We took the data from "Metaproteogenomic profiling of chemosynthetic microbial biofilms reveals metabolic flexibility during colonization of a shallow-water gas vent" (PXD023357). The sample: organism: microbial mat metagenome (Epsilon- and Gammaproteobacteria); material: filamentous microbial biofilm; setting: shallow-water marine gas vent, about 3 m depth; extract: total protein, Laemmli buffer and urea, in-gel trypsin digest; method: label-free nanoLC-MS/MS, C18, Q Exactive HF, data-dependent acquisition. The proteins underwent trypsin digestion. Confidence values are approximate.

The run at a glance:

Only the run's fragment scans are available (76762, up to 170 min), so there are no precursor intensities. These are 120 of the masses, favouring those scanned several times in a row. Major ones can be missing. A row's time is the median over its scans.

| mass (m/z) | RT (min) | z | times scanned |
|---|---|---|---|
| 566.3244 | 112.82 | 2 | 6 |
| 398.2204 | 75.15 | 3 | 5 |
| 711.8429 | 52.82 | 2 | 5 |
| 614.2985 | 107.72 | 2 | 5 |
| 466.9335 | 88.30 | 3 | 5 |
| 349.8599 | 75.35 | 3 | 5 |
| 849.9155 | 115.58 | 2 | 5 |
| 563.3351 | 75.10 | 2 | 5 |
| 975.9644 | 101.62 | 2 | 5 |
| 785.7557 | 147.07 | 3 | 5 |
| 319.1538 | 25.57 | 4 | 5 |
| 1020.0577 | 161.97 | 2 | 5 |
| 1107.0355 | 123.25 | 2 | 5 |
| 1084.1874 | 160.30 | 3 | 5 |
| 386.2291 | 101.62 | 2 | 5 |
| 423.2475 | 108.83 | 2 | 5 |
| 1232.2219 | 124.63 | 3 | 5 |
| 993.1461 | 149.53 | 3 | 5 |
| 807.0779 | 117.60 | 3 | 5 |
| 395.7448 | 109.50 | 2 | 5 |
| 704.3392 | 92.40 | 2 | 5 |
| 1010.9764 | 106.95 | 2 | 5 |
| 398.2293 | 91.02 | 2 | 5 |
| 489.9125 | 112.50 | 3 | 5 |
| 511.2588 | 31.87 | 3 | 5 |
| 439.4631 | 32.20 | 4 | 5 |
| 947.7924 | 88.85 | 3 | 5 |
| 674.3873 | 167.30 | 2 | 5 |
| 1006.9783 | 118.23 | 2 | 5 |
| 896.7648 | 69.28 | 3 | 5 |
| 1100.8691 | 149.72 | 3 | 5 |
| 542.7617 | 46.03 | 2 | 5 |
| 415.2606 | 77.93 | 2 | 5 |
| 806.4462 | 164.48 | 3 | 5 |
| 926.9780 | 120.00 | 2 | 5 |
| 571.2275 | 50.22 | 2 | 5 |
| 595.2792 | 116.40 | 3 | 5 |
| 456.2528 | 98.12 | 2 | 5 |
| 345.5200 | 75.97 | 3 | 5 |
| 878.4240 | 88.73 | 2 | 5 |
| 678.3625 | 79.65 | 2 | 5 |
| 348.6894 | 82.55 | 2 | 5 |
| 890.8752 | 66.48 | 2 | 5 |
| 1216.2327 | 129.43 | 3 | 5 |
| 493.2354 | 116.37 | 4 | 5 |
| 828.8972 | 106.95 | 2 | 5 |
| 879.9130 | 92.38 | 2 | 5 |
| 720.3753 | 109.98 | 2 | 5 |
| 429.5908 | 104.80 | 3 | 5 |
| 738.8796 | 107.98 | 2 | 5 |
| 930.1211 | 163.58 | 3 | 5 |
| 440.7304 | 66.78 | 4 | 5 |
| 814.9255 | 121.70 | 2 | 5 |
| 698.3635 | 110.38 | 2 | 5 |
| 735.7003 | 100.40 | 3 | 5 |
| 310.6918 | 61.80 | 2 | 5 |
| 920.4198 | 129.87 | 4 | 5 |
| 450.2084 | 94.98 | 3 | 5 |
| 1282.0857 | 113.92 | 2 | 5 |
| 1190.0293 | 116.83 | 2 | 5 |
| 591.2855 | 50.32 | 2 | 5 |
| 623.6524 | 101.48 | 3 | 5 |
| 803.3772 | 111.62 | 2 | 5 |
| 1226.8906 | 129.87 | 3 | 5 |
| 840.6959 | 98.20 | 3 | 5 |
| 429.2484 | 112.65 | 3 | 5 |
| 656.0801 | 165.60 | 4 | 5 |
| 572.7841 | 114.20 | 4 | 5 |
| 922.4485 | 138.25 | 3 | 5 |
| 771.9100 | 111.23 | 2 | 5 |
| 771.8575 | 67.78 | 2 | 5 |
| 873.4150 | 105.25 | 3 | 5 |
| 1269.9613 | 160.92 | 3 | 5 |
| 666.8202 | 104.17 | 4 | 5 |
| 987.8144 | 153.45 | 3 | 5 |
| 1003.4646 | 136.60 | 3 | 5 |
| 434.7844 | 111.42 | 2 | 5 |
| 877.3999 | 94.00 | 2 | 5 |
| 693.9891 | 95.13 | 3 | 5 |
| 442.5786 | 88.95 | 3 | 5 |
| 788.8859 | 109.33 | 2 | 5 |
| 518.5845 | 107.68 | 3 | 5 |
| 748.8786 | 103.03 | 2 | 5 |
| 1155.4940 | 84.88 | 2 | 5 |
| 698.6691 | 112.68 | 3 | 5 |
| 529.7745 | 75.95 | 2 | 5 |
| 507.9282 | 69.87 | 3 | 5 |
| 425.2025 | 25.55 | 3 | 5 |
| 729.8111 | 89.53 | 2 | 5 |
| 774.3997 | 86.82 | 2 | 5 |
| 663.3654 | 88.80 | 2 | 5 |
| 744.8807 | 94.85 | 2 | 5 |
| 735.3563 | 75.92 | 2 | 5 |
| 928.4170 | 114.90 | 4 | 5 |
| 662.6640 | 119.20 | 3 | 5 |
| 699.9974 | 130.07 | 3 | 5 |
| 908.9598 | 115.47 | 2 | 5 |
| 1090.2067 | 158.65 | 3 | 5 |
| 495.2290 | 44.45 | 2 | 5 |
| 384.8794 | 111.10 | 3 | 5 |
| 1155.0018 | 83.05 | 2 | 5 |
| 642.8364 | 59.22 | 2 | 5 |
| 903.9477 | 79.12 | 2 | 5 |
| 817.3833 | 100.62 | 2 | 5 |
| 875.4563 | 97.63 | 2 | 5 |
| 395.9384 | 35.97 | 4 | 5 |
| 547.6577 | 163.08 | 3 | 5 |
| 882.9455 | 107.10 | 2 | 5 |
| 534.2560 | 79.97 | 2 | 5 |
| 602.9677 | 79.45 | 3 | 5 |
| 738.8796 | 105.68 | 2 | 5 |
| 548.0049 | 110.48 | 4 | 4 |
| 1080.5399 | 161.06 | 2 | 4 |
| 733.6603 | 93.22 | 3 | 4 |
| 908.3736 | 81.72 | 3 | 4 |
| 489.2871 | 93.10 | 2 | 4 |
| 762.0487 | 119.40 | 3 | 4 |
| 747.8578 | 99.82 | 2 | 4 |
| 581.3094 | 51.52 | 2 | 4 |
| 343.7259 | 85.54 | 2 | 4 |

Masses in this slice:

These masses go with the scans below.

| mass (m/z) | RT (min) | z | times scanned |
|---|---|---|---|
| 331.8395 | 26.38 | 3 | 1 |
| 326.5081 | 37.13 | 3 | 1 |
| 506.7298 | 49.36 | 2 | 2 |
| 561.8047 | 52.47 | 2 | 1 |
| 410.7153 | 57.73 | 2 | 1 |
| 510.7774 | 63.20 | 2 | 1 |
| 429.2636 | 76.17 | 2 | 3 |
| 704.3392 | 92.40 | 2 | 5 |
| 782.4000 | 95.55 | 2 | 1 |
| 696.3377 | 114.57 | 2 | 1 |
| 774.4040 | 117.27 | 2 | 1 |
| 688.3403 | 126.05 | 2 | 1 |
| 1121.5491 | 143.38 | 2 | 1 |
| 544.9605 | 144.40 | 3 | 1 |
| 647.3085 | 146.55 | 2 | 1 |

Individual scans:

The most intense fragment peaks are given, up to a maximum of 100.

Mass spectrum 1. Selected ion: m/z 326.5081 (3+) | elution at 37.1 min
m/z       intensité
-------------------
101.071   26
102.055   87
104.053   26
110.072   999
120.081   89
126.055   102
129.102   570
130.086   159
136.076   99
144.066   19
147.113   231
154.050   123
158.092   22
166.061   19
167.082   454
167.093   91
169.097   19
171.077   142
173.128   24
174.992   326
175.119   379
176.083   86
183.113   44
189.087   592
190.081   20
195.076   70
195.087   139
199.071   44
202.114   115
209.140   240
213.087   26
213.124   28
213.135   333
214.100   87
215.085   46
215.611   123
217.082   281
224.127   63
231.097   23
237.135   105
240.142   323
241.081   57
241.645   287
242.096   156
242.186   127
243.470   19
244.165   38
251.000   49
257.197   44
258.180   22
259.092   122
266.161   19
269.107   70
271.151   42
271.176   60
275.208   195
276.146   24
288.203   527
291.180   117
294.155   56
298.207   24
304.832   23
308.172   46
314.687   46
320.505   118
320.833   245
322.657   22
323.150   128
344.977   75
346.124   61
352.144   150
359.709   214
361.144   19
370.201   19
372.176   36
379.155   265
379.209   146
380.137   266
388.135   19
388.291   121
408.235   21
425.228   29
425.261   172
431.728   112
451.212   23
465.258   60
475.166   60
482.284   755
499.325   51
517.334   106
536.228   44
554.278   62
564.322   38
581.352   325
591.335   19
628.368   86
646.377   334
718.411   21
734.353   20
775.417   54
Peak labels: y1 +R at 175.119, y2 +L at 288.203, y3 +H at 425.261, y3^2 at 213.135, y4 +G at 482.284, y4^2 at 241.645, y5 +V at 581.352, y5^2 at 291.180, y6 +H at 718.411, y6^2 at 359.709, y6^3 at 240.142, y7^2 +M at 425.228, y1-17 at 158.092, y2-17 at 271.176, y3-17 at 408.235, y4-17 at 465.258, y5-17 at 564.322, b2-18 at 242.096, b3-18 at 379.155, b3-17 at 380.137, b3-18^2 at 190.081, b5-17 at 536.228, a1 at 101.071, p-18^3 at 320.505, p-17^3 at 320.833, int GH-28 at 167.093, int GH at 195.087, int HV-28 at 209.140, int HV at 237.135, int MH at 269.107, int HVG at 294.155, int GHL at 308.172, M immonium at 104.053, H immonium at 110.072
Call: QMHVGHLR [99%]

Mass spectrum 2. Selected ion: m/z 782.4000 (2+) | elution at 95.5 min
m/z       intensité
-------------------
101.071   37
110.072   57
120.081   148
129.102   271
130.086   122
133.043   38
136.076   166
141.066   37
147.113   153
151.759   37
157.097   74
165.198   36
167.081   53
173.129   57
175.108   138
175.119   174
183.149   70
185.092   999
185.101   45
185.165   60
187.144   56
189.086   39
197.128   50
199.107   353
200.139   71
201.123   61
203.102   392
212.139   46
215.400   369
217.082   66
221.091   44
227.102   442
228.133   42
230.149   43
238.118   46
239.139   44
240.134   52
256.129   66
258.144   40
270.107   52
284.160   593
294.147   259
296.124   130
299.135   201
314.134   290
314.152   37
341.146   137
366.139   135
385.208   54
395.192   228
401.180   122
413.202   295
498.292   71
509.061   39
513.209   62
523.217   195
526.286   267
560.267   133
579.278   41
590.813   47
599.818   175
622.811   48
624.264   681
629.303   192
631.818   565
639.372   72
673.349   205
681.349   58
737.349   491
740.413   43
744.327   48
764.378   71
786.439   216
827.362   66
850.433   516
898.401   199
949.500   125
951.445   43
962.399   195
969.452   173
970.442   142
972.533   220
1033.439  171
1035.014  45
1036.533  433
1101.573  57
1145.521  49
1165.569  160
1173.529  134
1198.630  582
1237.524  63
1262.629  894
Peak labels: y1 +K at 147.113, y2 +M(ox) at 294.147, y4 +ND at 523.217, y5 +T at 624.264, y6 +I at 737.349, y7 +L at 850.433, y8 +V at 949.500, y9 +S at 1036.533, y10 +E at 1165.569, y11 +P at 1262.629, y11^2 at 631.818, y12^2 +V at 681.349, b2 +TT at 203.102, y1-18 at 129.102, y1-17 at 130.086, y2-64 at 230.149, y5-64 at 560.267, y6-64 at 673.349, y7-64 at 786.439, y9-64 at 972.533, y10-64 at 1101.573, y11-64 at 1198.630, y11-64^2 at 599.818, y11-18^2 at 622.811, b2-18 at 185.092, b3-18 at 284.160, a2 at 175.108, int TV-28 at 173.129, int ES-28 at 189.086, int VP at 197.128, int PE-28 at 199.107, int TV at 201.123, int ES at 217.082, int PE at 227.102, int PES-18 at 296.124, int PES at 314.134, int VPES at 413.202, int PESVL at 526.286, int PESVLI at 639.372
Call: TTVPESVLITNDM(ox)K [99%]

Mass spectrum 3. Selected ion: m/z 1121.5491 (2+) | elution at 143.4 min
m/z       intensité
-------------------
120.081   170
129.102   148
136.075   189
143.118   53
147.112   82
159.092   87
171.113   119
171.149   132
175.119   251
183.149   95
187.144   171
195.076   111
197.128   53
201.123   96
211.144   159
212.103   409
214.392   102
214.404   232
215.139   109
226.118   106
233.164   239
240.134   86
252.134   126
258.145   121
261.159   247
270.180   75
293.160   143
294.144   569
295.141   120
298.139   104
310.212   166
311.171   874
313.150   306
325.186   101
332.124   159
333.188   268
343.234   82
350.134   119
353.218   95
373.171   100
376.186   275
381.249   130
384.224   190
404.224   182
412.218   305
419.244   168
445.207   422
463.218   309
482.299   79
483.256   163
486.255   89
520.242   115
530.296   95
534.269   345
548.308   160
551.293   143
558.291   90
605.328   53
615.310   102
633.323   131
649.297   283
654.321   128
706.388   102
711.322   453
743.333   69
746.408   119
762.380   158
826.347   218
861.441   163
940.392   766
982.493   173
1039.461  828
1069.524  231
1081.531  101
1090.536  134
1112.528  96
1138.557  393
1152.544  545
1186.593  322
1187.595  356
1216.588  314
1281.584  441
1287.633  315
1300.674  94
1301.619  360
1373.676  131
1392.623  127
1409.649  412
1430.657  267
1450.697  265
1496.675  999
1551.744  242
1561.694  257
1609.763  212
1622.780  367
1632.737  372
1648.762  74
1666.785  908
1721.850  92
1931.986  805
Peak labels: y1 +R at 175.119, y3 +GT at 333.188, y8 at 940.392, y9 +V at 1039.461, y10 +I at 1152.544, y11 +E at 1281.584, y12 +Q at 1409.649, y13 +S at 1496.675, y14 +L at 1609.763, y15 +G at 1666.785, b2 +LF at 261.159, b3 +D at 376.186, b4 +S at 463.218, b6 +IG at 633.323, b7 +L at 746.408, b10 +SQE at 1090.536, y12-17 at 1392.623, b4-18 at 445.207, b5-18 at 558.291, b6-18 at 615.310, b11-17 at 1186.593, a2 at 233.164, a6 at 605.328, p-18^2 at 1112.528, int SIG-18 at 240.134, int SIG at 258.145, int FDS-18 at 332.124, int FDS at 350.134, int DSIG at 373.171, F immonium at 120.081, b11-17 isotope at 1187.595
Call: LFDSIGLSQEIVQDCFNGTR [99%]

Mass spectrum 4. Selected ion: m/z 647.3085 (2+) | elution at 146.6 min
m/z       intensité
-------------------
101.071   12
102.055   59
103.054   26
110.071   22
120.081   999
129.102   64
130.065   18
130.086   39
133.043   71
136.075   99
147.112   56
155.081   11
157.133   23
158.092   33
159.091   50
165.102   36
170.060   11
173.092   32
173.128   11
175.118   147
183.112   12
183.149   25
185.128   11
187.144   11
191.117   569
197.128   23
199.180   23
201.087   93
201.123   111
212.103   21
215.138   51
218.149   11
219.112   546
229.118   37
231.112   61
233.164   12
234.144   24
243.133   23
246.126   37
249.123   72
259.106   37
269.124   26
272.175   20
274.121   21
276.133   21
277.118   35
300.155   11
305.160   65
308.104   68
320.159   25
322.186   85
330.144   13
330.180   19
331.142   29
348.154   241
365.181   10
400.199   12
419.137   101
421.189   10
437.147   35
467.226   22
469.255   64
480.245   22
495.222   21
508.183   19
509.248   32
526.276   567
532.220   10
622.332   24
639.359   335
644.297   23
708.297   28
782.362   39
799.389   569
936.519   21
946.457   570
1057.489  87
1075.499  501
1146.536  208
Peak labels: y1 +R at 175.118, y2 +F at 322.186, y3 +F at 469.255, y4 +G at 526.276, y5 +I at 639.359, y6 +C(cam) at 799.389, y6^2 at 400.199, y7 +F at 946.457, y8 +E at 1075.499, y9 +A at 1146.536, b2 +FA at 219.112, b3 +E at 348.154, b4 +F at 495.222, y1-17 at 158.092, y2-17 at 305.160, y4-17 at 509.248, y5-17 at 622.332, y6-17 at 782.362, y8-18 at 1057.489, b3-18 at 330.144, a2 at 191.117, a3 at 320.159, a4 at 467.226, int AE-28 at 173.092, int AE at 201.087, int C(cam)I-28 at 246.126, int EF-28 at 249.123, int EF-18 at 259.106, int C(cam)I at 274.121, int EF at 277.118, int FC(cam) at 308.104, int C(cam)IG at 331.142, int EFC(cam)-18 at 419.137, int FC(cam)I at 421.189, int EFC(cam) at 437.147, int AEFC(cam) at 508.183, E immonium at 102.055, F immonium at 120.081, C(cam) immonium at 133.043
Call: FAEFC(cam)IGFFR [99%]

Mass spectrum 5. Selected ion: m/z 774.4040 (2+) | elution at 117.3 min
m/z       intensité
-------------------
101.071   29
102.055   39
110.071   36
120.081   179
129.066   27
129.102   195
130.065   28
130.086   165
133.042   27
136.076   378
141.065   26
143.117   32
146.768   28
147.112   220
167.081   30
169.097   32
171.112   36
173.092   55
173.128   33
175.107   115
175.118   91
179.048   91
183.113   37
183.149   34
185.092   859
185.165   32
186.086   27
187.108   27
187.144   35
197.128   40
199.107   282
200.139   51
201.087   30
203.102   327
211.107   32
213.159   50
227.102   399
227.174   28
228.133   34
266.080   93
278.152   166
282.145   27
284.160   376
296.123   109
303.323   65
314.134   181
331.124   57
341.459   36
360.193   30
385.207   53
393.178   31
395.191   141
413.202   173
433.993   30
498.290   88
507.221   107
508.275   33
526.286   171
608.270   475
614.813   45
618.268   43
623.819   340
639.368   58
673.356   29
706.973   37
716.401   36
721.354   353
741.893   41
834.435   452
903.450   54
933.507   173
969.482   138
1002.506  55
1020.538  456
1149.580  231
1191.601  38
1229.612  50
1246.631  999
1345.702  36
Compared with scan 2, the neutral mass is about 15.99 Da lighter. Shared peaks include that scan's b2 and y1. Moved by the same mass: that scan's y2 to 278.152, y4 to 507.221, y5 to 608.270, y6 to 721.354, y7 to 834.435.
Peak labels: y1 +K at 147.112, y2 +M at 278.152, y3 +D at 393.178, y4 +N at 507.221, y5 +T at 608.270, y6 +I at 721.354, y7 +L at 834.435, y8 +V at 933.507, y9 +S at 1020.538, y10 +E at 1149.580, y11 +P at 1246.631, y11^2 at 623.819, y12 +V at 1345.702, y12^2 at 673.356, b2 +TT at 203.102, y1-18 at 129.102, y1-17 at 130.086, y11-17 at 1229.612, y11-18^2 at 614.813, b2-18 at 185.092, b3-18 at 284.160, a2 at 175.107, int SV-18 at 169.097, int VL-28 at 185.165, int SV at 187.108, int VP at 197.128, int PE-28 at 199.107, int VL at 213.159, int PE at 227.102, int LI at 227.174, int PES-18 at 296.123, int PES at 314.134, int TND at 331.124, int VPES at 413.202, int PESVL at 526.286, int PESVLI at 639.368, E immonium at 102.055
Call: TTVPESVLITNDMK [99%]

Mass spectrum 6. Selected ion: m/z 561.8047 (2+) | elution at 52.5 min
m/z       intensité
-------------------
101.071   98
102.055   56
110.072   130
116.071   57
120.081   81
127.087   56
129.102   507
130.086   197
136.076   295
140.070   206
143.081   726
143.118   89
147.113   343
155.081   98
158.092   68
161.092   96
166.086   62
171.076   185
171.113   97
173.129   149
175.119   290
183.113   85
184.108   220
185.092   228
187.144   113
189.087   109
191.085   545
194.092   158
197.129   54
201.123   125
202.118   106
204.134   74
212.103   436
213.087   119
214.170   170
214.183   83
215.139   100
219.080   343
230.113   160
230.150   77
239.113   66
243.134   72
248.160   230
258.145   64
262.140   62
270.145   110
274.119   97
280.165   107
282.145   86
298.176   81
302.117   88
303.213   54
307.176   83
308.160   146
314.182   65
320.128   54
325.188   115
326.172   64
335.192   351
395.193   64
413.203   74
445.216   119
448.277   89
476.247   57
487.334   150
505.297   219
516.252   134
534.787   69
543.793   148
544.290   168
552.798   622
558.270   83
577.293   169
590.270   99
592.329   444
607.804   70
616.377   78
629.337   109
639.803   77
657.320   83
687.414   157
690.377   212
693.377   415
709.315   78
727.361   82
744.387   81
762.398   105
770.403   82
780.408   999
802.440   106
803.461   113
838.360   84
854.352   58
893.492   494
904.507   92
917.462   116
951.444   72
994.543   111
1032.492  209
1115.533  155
Peak labels: y1 +K at 147.113, y2 +T at 248.160, y3 +S at 335.192, y4 +L at 448.277, y5 +G at 505.297, y6 +S at 592.329, y7 +T at 693.377, y8 +S at 780.408, y9 +I at 893.492, y10 +T at 994.543, b2 +QT at 230.113, y1-18 at 129.102, y1-17 at 130.086, y2-18 at 230.150, y8-18 at 762.398, b2-18 at 212.103, b2-17 at 213.087, b3-18 at 325.188, b3-17 at 326.172, b4-17 at 413.203, b7-18 at 657.320, b8-18 at 770.403, a1 at 101.071, a2 at 202.118, p-18^2 at 552.798, int SGL at 258.145
Call: QTISTSGLSTK [99%]

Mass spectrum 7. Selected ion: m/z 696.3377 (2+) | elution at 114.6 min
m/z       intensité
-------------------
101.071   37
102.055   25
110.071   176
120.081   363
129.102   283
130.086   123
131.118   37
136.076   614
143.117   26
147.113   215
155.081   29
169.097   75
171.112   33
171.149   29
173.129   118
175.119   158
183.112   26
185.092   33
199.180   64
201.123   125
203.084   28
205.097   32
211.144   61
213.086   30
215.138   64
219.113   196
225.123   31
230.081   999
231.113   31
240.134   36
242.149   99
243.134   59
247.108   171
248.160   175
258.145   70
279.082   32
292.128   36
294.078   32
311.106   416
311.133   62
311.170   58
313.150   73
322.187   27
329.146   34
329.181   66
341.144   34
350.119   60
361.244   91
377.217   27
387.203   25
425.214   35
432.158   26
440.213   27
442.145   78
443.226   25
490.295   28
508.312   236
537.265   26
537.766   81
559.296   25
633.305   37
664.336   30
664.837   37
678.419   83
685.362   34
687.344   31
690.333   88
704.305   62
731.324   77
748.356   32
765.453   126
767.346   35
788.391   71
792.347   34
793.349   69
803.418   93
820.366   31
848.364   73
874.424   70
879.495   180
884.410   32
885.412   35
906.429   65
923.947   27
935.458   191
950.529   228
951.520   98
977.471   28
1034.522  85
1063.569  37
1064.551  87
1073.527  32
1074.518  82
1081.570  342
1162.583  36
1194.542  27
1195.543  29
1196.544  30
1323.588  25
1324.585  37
Peak labels: y1 +K at 147.113, y2 +T at 248.160, y3 +L at 361.244, y4 +F at 508.312, y6 +GI at 678.419, y7 +S at 765.453, y8 +N at 879.495, y9 +A at 950.529, y10 +M at 1081.570, b2 +YM(ox) at 311.106, b3 +M at 442.145, y1-18 at 129.102, y1-17 at 130.086, y10-17 at 1064.551, b2-64 at 247.108, b8-64 at 820.366, p-64^2 at 664.336, int SGI-18 at 240.134, int SGI at 258.145, int M(ox)MA at 350.119, F immonium at 120.081, Y immonium at 136.076, p-64^2 isotope at 664.837
Call: YM(ox)MANSGIFLTK [99%]
Looks chimeric with: IQSIIAHEYFHNWTGNR (3+, m/z 696.01): y1 at 175.119, b2 at 242.149, b3 at 329.181, y5 at 633.305, y7 at 884.410, y9 at 1194.542, y10 at 1323.588

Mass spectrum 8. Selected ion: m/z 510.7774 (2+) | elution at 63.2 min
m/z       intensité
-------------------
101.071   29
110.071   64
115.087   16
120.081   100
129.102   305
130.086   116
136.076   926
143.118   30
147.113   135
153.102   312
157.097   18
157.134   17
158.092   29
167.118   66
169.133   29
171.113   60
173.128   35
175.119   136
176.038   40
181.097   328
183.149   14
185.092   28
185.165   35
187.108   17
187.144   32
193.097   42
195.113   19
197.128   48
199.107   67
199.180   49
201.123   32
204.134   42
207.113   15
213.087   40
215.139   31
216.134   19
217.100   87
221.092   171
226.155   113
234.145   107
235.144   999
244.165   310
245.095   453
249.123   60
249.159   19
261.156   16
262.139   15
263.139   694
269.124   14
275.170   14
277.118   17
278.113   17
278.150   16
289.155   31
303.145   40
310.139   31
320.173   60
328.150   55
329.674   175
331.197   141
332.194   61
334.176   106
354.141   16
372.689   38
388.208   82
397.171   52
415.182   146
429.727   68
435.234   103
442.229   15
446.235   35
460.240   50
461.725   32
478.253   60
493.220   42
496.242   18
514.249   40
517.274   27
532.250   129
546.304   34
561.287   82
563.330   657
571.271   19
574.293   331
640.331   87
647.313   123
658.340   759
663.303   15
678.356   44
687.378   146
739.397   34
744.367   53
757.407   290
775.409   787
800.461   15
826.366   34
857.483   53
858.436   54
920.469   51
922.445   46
Peak labels: y1 +K at 147.113, y2 +G at 204.134, y3 +A at 275.170, y4 +G at 332.194, y5 +N at 446.235, y6 +A at 517.274, y7 +G at 574.293, y8 +I at 687.378, y9 +L at 800.461, y10 +G at 857.483, b2 +YG at 221.092, b3 +L at 334.176, y1-18 at 129.102, y1-17 at 130.086, y2-17 at 187.108, a2 at 193.097, Y immonium at 136.076
Call: YGLIGANGAGK [99%]

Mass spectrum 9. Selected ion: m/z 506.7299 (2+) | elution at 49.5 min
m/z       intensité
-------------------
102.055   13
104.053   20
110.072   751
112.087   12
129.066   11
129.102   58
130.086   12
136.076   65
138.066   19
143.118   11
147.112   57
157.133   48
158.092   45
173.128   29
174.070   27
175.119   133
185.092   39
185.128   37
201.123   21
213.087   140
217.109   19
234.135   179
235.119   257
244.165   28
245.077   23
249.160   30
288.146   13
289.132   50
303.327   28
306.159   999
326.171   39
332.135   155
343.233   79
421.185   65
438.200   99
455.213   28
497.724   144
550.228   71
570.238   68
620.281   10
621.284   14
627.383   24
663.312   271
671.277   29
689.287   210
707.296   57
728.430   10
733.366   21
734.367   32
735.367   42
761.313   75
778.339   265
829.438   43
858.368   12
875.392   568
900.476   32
Peak labels: y1 +R at 175.119, y2 +M at 306.159, y3 +D at 421.185, y4 +E at 550.228, y5 +I at 663.312, y6 +D at 778.339, y7 +P at 875.392, y7^2 at 438.200, b2 +HP at 235.119, b6 at 707.296, y1-17 at 158.092, y2-18 at 288.146, y2-17 at 289.132, y6-17 at 761.313, y7-17 at 858.368, b2-18 at 217.109, b3-18 at 332.135, b6-18 at 689.287, p-18^2 at 497.724, int PD-28 at 185.092, int PD at 213.087, int ED at 245.077, int PDI at 326.171, int PDIE at 455.213, int PDIED at 570.238, E immonium at 102.055, M immonium at 104.053, H immonium at 110.072, R-17 immonium at 112.087
Call: HPDIEDMR [99%]

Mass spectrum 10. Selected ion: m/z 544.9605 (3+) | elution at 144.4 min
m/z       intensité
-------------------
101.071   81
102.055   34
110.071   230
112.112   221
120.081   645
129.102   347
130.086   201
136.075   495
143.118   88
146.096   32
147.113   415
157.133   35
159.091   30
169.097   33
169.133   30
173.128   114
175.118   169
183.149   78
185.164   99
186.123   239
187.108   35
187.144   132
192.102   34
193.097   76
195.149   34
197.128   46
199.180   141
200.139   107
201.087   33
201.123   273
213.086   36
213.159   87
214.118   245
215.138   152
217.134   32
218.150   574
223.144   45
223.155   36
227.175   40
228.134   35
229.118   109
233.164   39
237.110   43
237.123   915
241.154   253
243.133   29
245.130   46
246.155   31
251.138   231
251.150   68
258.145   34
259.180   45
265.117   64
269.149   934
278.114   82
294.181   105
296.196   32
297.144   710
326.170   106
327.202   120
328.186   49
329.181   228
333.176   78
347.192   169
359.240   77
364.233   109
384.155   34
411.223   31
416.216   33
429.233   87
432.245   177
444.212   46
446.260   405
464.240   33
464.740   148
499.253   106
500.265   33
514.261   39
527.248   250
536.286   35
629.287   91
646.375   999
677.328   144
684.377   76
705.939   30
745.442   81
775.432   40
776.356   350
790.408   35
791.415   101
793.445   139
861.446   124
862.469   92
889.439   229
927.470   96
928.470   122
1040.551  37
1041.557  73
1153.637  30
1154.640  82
Peak labels: y1 +K at 147.113, y2 +F at 294.181, y4 +GY at 514.261, y5 +Y at 677.328, y6 +I at 790.408, y7 +H at 927.470, y7^2 at 464.240, y8 +L at 1040.551, y9 +L at 1153.637, b2 +TY at 265.117, y1-18 at 129.102, y1-17 at 130.086, a2 at 237.123, int NVL at 327.202, int LLH at 364.233, int YGY at 384.155, H immonium at 110.071, F immonium at 120.081, Y immonium at 136.075, y7^2 isotope at 464.740, y6 isotope at 791.415, y7 isotope at 928.470, y8 isotope at 1041.557, y9 isotope at 1154.640
Call: TYNVLLHIYGYFK at M+2 [95%]

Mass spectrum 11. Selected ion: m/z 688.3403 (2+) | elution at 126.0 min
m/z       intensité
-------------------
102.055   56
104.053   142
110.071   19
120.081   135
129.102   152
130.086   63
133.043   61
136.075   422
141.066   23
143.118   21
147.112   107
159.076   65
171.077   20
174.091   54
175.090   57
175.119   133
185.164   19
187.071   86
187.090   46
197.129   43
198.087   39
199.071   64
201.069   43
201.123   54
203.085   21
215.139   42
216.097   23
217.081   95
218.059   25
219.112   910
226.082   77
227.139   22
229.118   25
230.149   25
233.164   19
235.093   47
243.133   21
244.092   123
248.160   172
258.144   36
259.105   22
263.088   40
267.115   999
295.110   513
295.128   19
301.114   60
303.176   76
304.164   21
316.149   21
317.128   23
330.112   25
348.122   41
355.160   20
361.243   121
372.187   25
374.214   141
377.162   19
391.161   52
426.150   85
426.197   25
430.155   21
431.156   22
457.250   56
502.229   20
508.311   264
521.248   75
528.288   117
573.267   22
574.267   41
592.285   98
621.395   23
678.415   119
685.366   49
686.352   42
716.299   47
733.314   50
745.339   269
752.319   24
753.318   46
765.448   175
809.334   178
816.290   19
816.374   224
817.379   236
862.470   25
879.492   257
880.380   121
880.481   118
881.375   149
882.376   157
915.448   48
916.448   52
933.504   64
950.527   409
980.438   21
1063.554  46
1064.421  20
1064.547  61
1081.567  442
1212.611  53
Against scan 7, this peptide measures about 15.99 Da lighter. Shared peaks include that scan's y2, y3, y4, y6, y7, y8, y9 and y10. Moved by the same mass: scan 7's b2 to 295.110, b3 to 426.150.
Peak labels: y1 +K at 147.112, y2 +T at 248.160, y3 +L at 361.243, y4 +F at 508.311, y5 +I at 621.395, y6 +G at 678.415, y7 +S at 765.448, y8 +N at 879.492, y9 +A at 950.527, y10 +M at 1081.567, y11 +M at 1212.611, b2 +YM at 295.110, b3 +M at 426.150, y1-18 at 129.102, y1-17 at 130.086, y2-18 at 230.149, y8-17 at 862.470, y9-17 at 933.504, y10-18 at 1063.554, y10-17 at 1064.547, a2 at 267.115, int MA-28 at 175.090, int LT-18 at 197.129, int MA at 203.085, int LT at 215.139, int MM-28 at 235.093, int SGI at 258.144, int NSG at 259.105, int MM at 263.088, int MAN at 317.128, int NSGI at 372.187, M immonium at 104.053, F immonium at 120.081, Y immonium at 136.075
Call: YMMANSGIFLTK [99%]
Looks chimeric with: GENEFGVMSEVAGC(cam)AM(ox)AGAR (3+, m/z 686.96): y1 at 175.119, b2 at 187.071, b3 at 301.114, y3 at 303.176, y4 at 374.214, b4 at 430.155, y5 at 521.248, y6 at 592.285, b7 at 733.314, y7 at 752.319, y8 at 809.334

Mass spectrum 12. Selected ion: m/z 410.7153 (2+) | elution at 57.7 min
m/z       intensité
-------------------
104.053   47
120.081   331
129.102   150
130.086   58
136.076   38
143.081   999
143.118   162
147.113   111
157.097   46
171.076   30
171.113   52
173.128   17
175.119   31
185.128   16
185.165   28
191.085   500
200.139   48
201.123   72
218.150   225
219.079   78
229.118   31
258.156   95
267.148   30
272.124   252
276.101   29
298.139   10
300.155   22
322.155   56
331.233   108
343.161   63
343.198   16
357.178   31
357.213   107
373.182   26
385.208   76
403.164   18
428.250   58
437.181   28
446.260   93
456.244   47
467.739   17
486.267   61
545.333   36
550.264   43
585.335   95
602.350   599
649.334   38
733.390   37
Peak labels: y1 +K at 147.113, y4 +AID at 446.260, y5 +V at 545.333, y6 +G at 602.350, y7 +M at 733.390, b2 +SM at 219.079, b3 +G at 276.101, y1-18 at 129.102, y1-17 at 130.086, y3-18 at 357.213, y4-18 at 428.250, a2 at 191.085, int AID at 300.155, M immonium at 104.053
Call: SMGVAIDK [80%]; or M(ox)AGGIEVK [5%]
More than one peptide fits the precursor and some of the fragments.

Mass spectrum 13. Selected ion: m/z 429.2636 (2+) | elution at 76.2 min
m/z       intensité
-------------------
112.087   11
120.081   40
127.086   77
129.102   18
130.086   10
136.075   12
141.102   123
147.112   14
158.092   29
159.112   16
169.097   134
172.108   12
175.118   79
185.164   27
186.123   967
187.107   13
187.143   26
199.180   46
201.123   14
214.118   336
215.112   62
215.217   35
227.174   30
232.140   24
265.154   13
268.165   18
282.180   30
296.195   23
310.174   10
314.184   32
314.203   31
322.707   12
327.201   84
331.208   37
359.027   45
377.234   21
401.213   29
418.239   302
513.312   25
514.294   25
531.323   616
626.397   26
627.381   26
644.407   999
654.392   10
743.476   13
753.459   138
Peak labels: y1 +R at 175.118, y2 +G at 232.140, y3 +V at 331.208, y4 +S at 418.239, y5 +L at 531.323, y6 +I at 644.407, y6^2 at 322.707, y7 +V at 743.476, b2 +NV at 214.118, b3 +I at 327.201, y1-17 at 158.092, y2-17 at 215.112, y3-17 at 314.184, y4-17 at 401.213, y5-18 at 513.312, y5-17 at 514.294, y6-17 at 627.381, b3-17 at 310.174, a2 at 186.123, int SV-28 at 159.112, int SV-18 at 169.097, int SV at 187.107, int IL-28 at 199.180, int LS at 201.123, int IL at 227.174, R-17 immonium at 112.087
Call: NVILSVGR [99%]

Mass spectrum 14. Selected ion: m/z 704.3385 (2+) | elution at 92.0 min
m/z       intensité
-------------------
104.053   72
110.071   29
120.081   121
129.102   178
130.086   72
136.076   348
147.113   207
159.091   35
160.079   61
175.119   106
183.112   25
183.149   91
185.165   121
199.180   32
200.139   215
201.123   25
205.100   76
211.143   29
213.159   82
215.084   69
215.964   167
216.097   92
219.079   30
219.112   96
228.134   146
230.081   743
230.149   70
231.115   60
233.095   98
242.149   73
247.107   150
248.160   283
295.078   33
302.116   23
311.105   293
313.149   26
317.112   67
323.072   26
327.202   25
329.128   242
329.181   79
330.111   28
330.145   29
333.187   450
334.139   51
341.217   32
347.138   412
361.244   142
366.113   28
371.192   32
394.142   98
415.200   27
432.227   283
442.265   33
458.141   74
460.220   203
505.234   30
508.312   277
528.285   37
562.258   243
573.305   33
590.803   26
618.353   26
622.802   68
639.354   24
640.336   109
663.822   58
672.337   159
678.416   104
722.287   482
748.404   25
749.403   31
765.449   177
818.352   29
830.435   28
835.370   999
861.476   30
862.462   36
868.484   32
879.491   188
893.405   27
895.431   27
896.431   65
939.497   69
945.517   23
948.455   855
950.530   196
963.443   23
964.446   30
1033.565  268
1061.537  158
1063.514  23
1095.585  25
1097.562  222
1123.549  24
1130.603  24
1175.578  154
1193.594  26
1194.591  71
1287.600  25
Relative to scan 7, this peptide measures about 16.00 Da heavier. Shared peaks include that scan's y1, y2, y3, y4, y6, y7, y8 and y9. Moved by the same mass: that scan's b3 to 458.141, y10 to 1097.562.
Peak labels: y1 +K at 147.113, y2 +T at 248.160, y3 +L at 361.244, y4 +F at 508.312, y6 +GI at 678.416, y7 +S at 765.449, y8 +N at 879.491, y9 +A at 950.530, y10 +M(ox) at 1097.562, y11^2 +M(ox) at 622.802, b2 +YM(ox) at 311.105, b3 +M(ox) at 458.141, y1-18 at 129.102, y1-17 at 130.086, y2-18 at 230.149, y8-18 at 861.476, y8-17 at 862.462, y10-64 at 1033.565, y11-64^2 at 590.803, b2-64 at 247.107, b3-64 at 394.142, p-64^2 at 672.337, int M(ox)M(ox)A at 366.113, M immonium at 104.053, F immonium at 120.081, Y immonium at 136.076
Call: YM(ox)M(ox)ANSGIFLTK [99%]

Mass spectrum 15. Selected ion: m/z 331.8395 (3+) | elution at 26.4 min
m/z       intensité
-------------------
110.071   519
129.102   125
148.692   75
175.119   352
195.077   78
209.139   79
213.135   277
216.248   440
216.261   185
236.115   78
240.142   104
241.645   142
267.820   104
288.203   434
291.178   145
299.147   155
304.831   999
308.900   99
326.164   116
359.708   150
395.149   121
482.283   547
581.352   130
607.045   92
Compared with scan 1, this peptide measures about 15.99 Da heavier. Shared peaks include scan 1's y2, y3^2, y4, y4^2, y5, y5^2, y6^2 and y6^3.
Peak labels: y1 +R at 175.119, y2 +L at 288.203, y3^2 +H at 213.135, y4 +G at 482.283, y4^2 at 241.645, y5 +V at 581.352, y5^2 at 291.178, y6^2 +H at 359.708, y6^3 at 240.142, b3-18 at 395.149, p-17^3 at 326.164, H immonium at 110.071
Call: QM(ox)HVGHLR [99%]

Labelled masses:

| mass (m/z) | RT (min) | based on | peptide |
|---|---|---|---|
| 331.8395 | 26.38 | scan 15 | QM(ox)HVGHLR |
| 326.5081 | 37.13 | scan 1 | QMHVGHLR |
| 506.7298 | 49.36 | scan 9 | HPDIEDMR |
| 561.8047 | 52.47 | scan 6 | QTISTSGLSTK |
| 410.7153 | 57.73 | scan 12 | SMGVAIDK (uncertain) |
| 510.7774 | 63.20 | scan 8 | YGLIGANGAGK |
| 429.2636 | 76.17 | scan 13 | NVILSVGR |
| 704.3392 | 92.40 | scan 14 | YM(ox)M(ox)ANSGIFLTK |
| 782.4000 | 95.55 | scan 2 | TTVPESVLITNDM(ox)K |
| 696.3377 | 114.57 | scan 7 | YM(ox)MANSGIFLTK |
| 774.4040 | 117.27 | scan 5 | TTVPESVLITNDMK |
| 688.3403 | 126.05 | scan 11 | YMMANSGIFLTK |
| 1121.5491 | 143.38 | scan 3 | LFDSIGLSQEIVQDCFNGTR |
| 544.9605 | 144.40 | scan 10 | TYNVLLHIYGYFK at M+2 |
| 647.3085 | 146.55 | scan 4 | FAEFC(cam)IGFFR |